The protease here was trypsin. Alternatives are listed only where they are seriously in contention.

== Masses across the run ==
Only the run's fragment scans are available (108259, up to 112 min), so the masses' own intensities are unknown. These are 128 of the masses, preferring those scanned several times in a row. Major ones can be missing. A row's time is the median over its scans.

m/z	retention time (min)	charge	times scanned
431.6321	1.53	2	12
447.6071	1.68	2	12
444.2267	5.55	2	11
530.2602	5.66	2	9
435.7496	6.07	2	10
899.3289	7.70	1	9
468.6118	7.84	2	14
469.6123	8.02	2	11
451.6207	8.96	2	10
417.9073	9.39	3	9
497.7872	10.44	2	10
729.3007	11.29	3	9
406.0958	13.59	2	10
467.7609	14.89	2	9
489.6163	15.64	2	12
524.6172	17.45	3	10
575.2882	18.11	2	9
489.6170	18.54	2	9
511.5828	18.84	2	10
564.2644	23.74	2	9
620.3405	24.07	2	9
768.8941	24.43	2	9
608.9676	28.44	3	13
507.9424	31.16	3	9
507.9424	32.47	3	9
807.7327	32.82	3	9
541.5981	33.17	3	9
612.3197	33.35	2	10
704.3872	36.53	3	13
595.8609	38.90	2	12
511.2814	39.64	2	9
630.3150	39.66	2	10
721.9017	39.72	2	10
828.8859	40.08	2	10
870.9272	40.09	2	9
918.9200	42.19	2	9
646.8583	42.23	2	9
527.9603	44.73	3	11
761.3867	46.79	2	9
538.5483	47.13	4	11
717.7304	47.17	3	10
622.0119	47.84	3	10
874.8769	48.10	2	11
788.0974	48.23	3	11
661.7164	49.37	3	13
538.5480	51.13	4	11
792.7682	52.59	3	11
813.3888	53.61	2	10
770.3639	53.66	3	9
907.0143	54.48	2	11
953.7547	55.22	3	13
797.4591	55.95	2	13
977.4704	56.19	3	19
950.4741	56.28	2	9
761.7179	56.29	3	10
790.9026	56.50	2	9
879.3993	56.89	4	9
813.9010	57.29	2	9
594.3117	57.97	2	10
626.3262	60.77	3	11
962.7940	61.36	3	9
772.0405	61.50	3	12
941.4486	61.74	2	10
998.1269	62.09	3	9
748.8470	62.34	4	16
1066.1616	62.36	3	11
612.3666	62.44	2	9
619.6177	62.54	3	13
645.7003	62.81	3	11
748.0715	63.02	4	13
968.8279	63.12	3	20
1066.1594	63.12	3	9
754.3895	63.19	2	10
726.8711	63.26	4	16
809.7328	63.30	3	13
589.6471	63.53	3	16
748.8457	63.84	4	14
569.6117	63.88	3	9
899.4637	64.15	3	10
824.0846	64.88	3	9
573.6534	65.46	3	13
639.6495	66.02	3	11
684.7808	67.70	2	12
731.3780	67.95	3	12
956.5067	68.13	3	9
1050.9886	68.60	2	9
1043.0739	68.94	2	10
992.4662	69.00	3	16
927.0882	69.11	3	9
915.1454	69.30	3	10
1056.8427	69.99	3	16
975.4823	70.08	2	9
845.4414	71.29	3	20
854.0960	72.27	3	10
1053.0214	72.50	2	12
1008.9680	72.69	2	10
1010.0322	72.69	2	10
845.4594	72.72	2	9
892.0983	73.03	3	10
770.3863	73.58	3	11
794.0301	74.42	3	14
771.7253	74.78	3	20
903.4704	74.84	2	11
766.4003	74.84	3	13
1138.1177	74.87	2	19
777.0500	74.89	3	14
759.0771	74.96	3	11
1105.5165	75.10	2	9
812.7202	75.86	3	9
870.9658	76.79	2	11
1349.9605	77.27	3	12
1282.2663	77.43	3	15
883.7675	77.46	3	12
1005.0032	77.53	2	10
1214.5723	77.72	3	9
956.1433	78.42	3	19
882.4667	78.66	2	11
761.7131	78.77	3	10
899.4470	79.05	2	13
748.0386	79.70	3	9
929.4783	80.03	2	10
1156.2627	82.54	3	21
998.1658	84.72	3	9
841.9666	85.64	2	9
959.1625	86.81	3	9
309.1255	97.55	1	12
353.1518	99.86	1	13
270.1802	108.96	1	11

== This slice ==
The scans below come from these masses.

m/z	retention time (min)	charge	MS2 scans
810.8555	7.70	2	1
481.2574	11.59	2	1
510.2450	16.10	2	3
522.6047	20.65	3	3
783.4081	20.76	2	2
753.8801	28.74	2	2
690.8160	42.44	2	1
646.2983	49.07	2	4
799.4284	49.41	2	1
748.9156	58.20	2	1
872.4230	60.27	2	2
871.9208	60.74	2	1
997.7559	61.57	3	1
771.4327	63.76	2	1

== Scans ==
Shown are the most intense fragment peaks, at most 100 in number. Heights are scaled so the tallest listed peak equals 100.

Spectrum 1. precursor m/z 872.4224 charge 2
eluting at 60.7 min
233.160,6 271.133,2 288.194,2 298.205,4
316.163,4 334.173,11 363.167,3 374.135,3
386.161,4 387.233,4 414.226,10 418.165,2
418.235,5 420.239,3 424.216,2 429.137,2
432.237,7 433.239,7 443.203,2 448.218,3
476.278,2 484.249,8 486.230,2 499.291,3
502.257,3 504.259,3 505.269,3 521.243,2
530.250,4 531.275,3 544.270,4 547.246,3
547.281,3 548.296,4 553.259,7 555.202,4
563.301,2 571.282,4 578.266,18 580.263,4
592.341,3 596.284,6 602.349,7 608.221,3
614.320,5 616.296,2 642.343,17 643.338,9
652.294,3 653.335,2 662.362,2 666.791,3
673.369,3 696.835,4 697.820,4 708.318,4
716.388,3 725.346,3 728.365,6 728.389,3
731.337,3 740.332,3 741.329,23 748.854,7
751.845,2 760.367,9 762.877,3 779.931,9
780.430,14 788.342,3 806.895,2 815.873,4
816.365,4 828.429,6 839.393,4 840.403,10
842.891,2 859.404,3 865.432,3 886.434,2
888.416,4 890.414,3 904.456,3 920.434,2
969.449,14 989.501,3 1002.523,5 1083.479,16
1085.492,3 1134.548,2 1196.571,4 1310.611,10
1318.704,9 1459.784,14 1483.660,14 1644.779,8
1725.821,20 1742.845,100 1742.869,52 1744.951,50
Proposed peptide: VFSVNLNEVYC[+57.0215]SGVR at M+1
P(correct): 99%
Peak identities: 316.16 (b3-H2O) | 334.17 (b3) | 418.24 (y4) | 433.24 (b4) | 448.22 (int. FSVN) | 530.25 (b5-NH3) | 547.28 (b5) | 578.27 (y5) | 642.34 (b6-H2O) | 643.34 (b6-NH3) | 696.84 (y12-NH3++) | 740.33 (y13-NH3++) | 741.33 (y6) | 748.85 (y13++) | 840.40 (y7) | 886.43 (b8-NH3) | 969.45 (y8) | 1002.52 (b9) | 1083.48 (y9) | 1196.57 (y10) | 1310.61 (y11) | 1742.85 (precursor)

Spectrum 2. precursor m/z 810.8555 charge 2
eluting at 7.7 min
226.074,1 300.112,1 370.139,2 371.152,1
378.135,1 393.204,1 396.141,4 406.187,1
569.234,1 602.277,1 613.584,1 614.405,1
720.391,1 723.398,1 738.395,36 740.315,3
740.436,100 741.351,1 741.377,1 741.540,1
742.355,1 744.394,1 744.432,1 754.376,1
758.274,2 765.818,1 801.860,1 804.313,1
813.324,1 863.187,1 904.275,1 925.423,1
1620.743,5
Proposed peptide: no reliable match

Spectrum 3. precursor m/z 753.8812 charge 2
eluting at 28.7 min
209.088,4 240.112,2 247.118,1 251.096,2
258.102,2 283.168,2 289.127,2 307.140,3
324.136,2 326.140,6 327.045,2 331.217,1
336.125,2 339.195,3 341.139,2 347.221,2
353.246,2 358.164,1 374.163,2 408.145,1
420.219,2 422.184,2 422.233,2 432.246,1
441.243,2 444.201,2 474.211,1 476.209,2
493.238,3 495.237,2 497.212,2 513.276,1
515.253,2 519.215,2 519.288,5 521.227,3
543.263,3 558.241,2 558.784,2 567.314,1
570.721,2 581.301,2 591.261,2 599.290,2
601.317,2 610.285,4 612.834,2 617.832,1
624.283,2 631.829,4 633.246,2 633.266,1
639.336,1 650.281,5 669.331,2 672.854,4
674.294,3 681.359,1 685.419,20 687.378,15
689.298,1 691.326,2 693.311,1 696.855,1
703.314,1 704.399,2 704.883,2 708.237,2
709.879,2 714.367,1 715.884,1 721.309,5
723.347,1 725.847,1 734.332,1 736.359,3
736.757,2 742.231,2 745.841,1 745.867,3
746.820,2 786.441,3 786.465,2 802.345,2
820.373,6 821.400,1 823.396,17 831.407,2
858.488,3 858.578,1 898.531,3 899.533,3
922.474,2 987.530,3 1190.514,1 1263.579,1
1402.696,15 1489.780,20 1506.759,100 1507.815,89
Proposed peptide: NKDYEAVPAVLC[+57.0215]K
P(correct): 90%
Peak identities: 307.14 (y2) | 341.14 (b3-NH3) | 358.16 (b3) | 420.22 (y3) | 493.24 (a4) | 519.29 (y4) | 521.23 (b4) | 624.28 (y11-NH3++) | 633.25 (b5-NH3) | 650.28 (b5) | 687.38 (y6) | 693.31 (a6) | 696.86 (y12++) | 721.31 (b6) | 786.44 (y7) | 820.37 (b7)

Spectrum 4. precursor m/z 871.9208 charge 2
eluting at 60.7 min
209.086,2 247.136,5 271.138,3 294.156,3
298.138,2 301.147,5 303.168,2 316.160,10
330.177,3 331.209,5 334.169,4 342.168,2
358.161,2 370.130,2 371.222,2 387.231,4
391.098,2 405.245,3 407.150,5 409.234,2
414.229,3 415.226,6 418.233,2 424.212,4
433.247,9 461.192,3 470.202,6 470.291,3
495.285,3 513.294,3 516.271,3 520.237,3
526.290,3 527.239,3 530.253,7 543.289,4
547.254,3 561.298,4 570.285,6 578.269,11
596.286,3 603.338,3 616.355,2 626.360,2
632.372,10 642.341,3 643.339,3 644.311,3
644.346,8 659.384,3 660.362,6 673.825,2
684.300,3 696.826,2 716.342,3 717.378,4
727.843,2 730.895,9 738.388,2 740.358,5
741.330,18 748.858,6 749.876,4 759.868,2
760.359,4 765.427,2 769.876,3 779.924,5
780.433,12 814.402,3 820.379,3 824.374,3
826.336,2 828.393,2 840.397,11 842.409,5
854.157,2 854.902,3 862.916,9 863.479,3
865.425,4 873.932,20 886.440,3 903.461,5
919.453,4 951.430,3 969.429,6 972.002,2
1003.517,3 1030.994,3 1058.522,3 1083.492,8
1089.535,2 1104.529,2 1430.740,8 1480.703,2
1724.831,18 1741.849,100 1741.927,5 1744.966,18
Proposed peptide: VFSVNLNEVYC[+57.0215]SGVR
P(correct): 99%
Peak identities: 301.15 (int. SVN) | 316.16 (b3-H2O) | 331.21 (y3) | 334.17 (b3) | 405.25 (a4) | 414.23 (int. SVNL) | 415.23 (b4-H2O) | 418.23 (y4) | 433.25 (b4) | 530.25 (b5-NH3) | 578.27 (y5) | 632.37 (a6) | 643.34 (b6-NH3) | 660.36 (b6) | 696.83 (y12-NH3++) | 740.36 (y13-NH3++) | 741.33 (y6) | 748.86 (y13++) | 840.40 (y7) | 862.92 (precursor-H2O++) | 886.44 (b8-NH3) | 903.46 (b8) | 951.43 (y8-H2O) | 969.43 (y8) | 1083.49 (y9)

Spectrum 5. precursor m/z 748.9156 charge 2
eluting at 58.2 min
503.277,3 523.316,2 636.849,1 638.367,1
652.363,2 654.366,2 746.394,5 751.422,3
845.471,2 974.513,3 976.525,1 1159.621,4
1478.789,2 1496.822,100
Proposed peptide: [-17.0265]-QLLGKEVTAALNEK
P(correct): 90%
Peak identities: 503.28 (y4) | 523.32 (b5) | 636.85 (y12++) | 652.36 (b6) | 746.39 (y7) | 751.42 (b7) | 845.47 (y8) | 974.51 (y9) | 976.53 (b10-H2O) | 1159.62 (y11) | 1496.82 (precursor)

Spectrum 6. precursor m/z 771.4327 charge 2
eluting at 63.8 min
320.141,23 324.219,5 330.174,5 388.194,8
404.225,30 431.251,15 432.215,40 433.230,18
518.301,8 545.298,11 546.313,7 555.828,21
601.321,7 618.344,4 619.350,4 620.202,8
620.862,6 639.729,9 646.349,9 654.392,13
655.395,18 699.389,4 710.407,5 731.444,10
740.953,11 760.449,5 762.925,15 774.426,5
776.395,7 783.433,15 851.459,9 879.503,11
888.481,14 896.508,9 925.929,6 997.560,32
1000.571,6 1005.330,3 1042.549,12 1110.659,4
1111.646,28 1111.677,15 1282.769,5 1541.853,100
Proposed peptide: GGFGLITIEATVVHK
P(correct): 90%
Peak identities: 545.30 (b6) | 555.83 (y10++) | 646.35 (b7) | 654.39 (y6) | 762.93 (precursor-NH3++) | 783.43 (y7) | 879.50 (y8-NH3) | 888.48 (b9) | 896.51 (y8) | 997.56 (y9) | 1042.55 (b11-H2O) | 1110.66 (y10)

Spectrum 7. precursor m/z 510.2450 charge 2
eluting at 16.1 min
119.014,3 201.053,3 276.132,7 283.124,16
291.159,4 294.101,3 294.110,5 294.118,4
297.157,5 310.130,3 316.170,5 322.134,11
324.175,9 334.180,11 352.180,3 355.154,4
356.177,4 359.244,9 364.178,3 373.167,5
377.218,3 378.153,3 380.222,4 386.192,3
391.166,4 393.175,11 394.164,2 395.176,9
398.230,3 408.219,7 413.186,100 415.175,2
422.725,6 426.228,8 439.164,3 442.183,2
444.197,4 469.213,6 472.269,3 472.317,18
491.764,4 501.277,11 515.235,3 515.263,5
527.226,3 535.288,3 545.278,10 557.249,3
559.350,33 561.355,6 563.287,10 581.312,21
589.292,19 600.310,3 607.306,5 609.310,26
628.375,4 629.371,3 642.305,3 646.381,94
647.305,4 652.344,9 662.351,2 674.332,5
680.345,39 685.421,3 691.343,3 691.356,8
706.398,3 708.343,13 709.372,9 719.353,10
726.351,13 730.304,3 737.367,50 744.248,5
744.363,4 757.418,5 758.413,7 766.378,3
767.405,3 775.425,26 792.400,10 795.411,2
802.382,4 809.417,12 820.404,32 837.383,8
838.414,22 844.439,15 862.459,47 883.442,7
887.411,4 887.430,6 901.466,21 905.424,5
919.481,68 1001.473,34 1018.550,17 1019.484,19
Proposed peptide: FQHPVAGTY
P(correct): 99%
Peak identities: 276.13 (b2) | 283.12 (y2) | 322.13 (y3-H2O) | 393.18 (y4-H2O) | 395.18 (b3-H2O) | 413.19 (b3) | 426.23 (int. PVAGT) | 581.31 (a5) | 589.29 (y6-H2O) | 607.31 (y6) | 609.31 (b5) | 680.35 (b6) | 709.37 (a7) | 719.35 (b7-H2O) | 726.35 (y7-H2O) | 737.37 (b7) | 744.36 (y7) | 820.40 (b8-H2O) | 838.41 (b8) | 1019.48 (precursor)

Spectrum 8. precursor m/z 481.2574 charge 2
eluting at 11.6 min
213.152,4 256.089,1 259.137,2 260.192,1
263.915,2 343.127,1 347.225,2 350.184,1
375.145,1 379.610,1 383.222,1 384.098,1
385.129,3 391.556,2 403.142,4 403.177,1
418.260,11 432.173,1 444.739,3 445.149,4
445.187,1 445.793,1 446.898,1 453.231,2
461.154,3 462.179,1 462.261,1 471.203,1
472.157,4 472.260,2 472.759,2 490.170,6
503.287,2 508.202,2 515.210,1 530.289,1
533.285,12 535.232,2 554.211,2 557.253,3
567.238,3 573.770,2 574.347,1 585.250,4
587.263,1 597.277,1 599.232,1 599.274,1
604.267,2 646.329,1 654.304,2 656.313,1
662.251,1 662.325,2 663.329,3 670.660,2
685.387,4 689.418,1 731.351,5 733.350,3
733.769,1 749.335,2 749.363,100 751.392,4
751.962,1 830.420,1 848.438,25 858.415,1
Proposed peptide: LVSEDASIK
P(correct): 99%
Peak identities: 213.15 (b2) | 260.19 (y2) | 347.23 (y3) | 403.14 (int. SEDA) | 418.26 (y4) | 472.26 (precursor-H2O++) | 472.76 (precursor-H2O++ M+1) | 533.29 (y5) | 597.28 (b6-H2O) | 662.33 (y6) | 731.35 (y7-H2O) | 749.36 (y7) | 830.42 (y8-H2O) | 848.44 (y8)

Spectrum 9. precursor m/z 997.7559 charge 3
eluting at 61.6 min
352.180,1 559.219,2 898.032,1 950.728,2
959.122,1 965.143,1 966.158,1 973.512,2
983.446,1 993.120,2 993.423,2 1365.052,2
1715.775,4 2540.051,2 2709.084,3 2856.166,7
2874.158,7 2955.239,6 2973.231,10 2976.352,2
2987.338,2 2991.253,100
Proposed peptide: SGC[+57.0215]NGDSGGPLNC[+57.0215]PTEDGGWQVHGVTSFV
P(correct): 60%
Peak identities: 352.18 (y3) | 973.51 (y9) | 1715.78 (y16) | 2709.08 (b27-H2O) | 2856.17 (b28-H2O) | 2874.16 (b28) | 2991.25 (precursor)

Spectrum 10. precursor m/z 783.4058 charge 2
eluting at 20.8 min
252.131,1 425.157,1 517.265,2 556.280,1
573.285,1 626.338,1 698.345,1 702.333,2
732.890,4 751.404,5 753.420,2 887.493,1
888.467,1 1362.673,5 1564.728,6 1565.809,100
Proposed peptide: SLDKEEIPEALHGK
P(correct): 85%
Peak identities: 573.29 (b5) | 702.33 (b6) | 751.40 (y7) | 1362.67 (b12) | 1565.81 (precursor)

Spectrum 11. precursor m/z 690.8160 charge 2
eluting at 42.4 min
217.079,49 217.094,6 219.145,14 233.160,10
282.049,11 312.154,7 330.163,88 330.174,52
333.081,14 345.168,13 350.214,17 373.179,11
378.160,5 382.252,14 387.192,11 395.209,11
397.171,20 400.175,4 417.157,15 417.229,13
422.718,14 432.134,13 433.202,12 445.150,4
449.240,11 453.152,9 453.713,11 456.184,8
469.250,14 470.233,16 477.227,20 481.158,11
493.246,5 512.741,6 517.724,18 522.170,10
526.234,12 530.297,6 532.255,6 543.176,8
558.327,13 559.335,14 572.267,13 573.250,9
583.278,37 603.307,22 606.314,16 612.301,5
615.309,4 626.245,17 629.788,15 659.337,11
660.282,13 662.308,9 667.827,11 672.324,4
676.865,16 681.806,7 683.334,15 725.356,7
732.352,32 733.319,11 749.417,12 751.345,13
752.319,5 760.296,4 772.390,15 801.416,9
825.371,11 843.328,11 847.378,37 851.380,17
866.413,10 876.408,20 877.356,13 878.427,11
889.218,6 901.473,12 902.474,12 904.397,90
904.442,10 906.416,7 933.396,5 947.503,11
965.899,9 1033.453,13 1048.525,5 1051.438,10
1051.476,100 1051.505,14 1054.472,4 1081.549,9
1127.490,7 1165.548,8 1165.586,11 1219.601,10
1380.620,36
Proposed peptide: SEIFGDEADELR
P(correct): 99%
Peak identities: 217.08 (b2) | 312.15 (b3-H2O) | 330.16 (b3) | 449.24 (a4) | 477.23 (b4) | 517.72 (y9-NH3++) | 526.23 (y9++) | 603.31 (y5) | 681.81 (precursor-H2O++) | 732.35 (y6) | 847.38 (y7) | 904.40 (y8) | 1033.45 (y9-H2O) | 1051.48 (y9) | 1380.62 (precursor)

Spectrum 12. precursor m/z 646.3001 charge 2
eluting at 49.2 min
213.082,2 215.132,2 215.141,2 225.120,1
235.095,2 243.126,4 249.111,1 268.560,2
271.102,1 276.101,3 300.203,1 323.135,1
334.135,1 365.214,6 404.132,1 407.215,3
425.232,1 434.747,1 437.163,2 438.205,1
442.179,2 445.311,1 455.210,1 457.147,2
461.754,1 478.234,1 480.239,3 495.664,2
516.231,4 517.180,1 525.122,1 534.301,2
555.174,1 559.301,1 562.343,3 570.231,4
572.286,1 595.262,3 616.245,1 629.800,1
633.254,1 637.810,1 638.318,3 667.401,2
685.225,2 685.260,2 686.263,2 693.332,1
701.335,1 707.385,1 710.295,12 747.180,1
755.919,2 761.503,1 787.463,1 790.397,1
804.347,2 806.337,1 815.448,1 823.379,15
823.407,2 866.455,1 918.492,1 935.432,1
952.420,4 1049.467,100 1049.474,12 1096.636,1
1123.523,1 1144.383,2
Proposed peptide: ELPELDDDFAK
P(correct): 99%
Peak identities: 215.14 (a2) | 225.12 (b2-H2O) | 334.14 (int. DFA) | 365.21 (y3) | 455.21 (int. PELD) | 480.24 (y4) | 516.23 (y9-H2O++) | 595.26 (y5) | 685.26 (int. PELDDD) | 710.30 (y6) | 823.38 (y7) | 952.42 (y8) | 1049.47 (y9)

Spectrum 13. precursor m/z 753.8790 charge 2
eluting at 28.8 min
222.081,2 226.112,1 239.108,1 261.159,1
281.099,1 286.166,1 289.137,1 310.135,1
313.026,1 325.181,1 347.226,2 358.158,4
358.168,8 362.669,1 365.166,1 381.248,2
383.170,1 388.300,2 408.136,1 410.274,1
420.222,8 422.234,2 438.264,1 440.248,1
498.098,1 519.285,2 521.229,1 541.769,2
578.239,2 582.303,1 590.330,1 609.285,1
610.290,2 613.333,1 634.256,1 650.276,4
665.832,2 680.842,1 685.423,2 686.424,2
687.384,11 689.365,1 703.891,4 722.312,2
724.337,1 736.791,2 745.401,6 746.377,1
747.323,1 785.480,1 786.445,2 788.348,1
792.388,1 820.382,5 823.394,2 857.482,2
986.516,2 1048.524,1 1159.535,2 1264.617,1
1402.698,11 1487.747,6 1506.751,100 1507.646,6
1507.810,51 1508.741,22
The same precursor as scan 3 and at about the same time. The peaks in common include that scan's b3, b4, b5, b7, y3, y4, y6 and y7.
Proposed peptide: NKDYEAVPAVLC[+57.0215]K
P(correct): 90%
Peak identities: 226.11 (b2-NH3) | 358.17 (b3) | 420.22 (y3) | 519.29 (y4) | 521.23 (b4) | 590.33 (y5) | 650.28 (b5) | 680.84 (b12++) | 687.38 (y6) | 786.45 (y7) | 820.38 (b7) | 857.48 (y8) | 986.52 (y9) | 1264.62 (y11) | 1506.75 (precursor)

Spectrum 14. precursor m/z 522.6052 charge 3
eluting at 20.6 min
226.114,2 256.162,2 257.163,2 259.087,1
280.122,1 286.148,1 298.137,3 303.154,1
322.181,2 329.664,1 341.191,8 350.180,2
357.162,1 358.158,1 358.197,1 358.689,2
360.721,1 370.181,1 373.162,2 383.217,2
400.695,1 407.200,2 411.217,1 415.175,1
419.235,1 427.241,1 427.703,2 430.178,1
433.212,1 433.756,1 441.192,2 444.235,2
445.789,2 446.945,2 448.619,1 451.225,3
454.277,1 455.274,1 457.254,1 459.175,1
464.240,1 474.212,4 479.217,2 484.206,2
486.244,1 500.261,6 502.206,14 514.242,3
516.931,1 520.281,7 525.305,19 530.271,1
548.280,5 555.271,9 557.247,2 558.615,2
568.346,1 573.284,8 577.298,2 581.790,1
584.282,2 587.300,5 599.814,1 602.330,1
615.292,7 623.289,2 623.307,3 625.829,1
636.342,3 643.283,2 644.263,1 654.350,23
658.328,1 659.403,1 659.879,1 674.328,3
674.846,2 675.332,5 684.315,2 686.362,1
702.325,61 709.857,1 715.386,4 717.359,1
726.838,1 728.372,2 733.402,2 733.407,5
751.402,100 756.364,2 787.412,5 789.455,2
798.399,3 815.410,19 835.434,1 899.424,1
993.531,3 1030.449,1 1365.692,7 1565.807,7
Same neutral mass as scan 10, at another charge and at about the same time. Shared peaks include scan 10's b5, b6 and y7.
Proposed peptide: SLDKEEIPEALHGK
P(correct): 99%
Peak identities: 298.14 (b3-H2O) | 341.19 (y3) | 451.23 (int. EALH) | 454.28 (y4) | 516.93 (precursor-NH3+++) | 525.31 (y5) | 548.28 (int. PEALH) | 555.27 (b5-H2O) | 573.28 (b5) | 636.34 (y6-H2O) | 654.35 (y6) | 674.33 (a6) | 684.32 (b6-H2O) | 702.33 (b6) | 733.40 (y7-H2O) | 751.40 (y7) | 787.41 (a7) | 815.41 (b7) | 993.53 (y9) | 1365.69 (y12) | 1565.81 (precursor)

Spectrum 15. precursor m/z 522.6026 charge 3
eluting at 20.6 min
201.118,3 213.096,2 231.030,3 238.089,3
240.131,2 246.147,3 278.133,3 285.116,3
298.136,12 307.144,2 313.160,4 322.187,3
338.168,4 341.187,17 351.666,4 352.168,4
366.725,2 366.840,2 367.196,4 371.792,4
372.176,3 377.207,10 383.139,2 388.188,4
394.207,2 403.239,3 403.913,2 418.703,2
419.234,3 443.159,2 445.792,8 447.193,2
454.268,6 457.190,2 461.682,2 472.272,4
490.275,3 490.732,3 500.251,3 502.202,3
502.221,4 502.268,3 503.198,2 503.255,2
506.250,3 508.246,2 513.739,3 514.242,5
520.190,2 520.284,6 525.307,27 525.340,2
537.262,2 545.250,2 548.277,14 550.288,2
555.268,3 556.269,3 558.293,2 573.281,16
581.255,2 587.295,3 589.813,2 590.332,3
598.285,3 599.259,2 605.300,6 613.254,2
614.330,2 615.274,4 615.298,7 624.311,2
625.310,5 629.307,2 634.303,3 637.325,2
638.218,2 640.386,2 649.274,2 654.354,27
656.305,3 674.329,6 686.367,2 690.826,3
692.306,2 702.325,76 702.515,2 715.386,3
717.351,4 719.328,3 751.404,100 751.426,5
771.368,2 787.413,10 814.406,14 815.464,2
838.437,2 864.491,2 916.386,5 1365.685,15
Same precursor as scan 14 and at about the same time. Shared peaks include scan 14's b5, b6, y3, y4, y5, y6, y7 and y12.
Proposed peptide: SLDKEEIPEALHGK
P(correct): 99%
Peak identities: 201.12 (b2) | 298.14 (b3-H2O) | 322.19 (int. ALH) | 341.19 (y3) | 351.67 (b6++) | 367.20 (y7-H2O++) | 372.18 (int. EEI) | 454.27 (y4) | 525.31 (y5) | 548.28 (int. PEALH) | 555.27 (b5-H2O) | 573.28 (b5) | 605.30 (int. PEALHG) | 637.33 (y6-NH3) | 654.35 (y6) | 674.33 (a6) | 702.33 (b6) | 751.40 (y7) | 864.49 (y8) | 1365.69 (y12)

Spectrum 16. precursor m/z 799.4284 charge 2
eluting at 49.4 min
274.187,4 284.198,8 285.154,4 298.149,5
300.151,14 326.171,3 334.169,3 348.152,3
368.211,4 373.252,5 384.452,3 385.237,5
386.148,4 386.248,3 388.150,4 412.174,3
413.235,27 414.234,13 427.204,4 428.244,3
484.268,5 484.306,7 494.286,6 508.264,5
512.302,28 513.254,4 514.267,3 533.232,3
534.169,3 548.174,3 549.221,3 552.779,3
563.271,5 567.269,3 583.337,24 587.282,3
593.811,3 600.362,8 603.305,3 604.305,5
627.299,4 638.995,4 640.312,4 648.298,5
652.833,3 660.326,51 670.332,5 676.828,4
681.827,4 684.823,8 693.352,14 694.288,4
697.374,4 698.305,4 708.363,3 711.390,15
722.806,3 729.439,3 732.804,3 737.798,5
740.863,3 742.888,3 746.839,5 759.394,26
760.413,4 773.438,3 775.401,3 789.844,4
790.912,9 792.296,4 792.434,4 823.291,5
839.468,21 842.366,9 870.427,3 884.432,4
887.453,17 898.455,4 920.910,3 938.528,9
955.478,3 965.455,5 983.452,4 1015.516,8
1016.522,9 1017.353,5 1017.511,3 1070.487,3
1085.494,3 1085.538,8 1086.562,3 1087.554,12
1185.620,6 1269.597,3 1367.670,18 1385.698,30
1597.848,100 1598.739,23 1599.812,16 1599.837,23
Proposed peptide: LVAEVAQQVGDDVVR
P(correct): 99%
Peak identities: 274.19 (y2) | 284.20 (b3) | 285.15 (int. QVG) | 373.25 (y3) | 413.24 (b4) | 508.26 (y9++) | 512.30 (b5) | 583.34 (b6) | 603.31 (y5) | 660.33 (y6) | 693.35 (y13++) | 711.39 (b7) | 742.89 (y14++) | 759.39 (y7) | 790.91 (precursor-NH3++) | 839.47 (b8) | 870.43 (y8-NH3) | 887.45 (y8) | 938.53 (b9) | 1015.52 (y9) | 1016.52 (y9 M+1) | 1086.56 (y10) | 1185.62 (y11) | 1367.67 (y13-H2O) | 1385.70 (y13) | 1597.85 (precursor)

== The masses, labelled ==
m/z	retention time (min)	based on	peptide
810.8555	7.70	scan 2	not assigned
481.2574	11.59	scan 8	LVSEDASIK
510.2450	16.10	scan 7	FQHPVAGTY
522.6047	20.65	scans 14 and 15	SLDKEEIPEALHGK
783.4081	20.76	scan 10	SLDKEEIPEALHGK
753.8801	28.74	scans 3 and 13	NKDYEAVPAVLC[+57.0215]K
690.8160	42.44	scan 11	SEIFGDEADELR
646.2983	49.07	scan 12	ELPELDDDFAK
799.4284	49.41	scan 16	LVAEVAQQVGDDVVR
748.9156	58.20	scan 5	[-17.0265]-QLLGKEVTAALNEK
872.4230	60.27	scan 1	VFSVNLNEVYC[+57.0215]SGVR at M+1
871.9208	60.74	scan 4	VFSVNLNEVYC[+57.0215]SGVR
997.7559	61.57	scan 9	SGC[+57.0215]NGDSGGPLNC[+57.0215]PTEDGGWQVHGVTSFV (uncertain)
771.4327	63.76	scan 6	GGFGLITIEATVVHK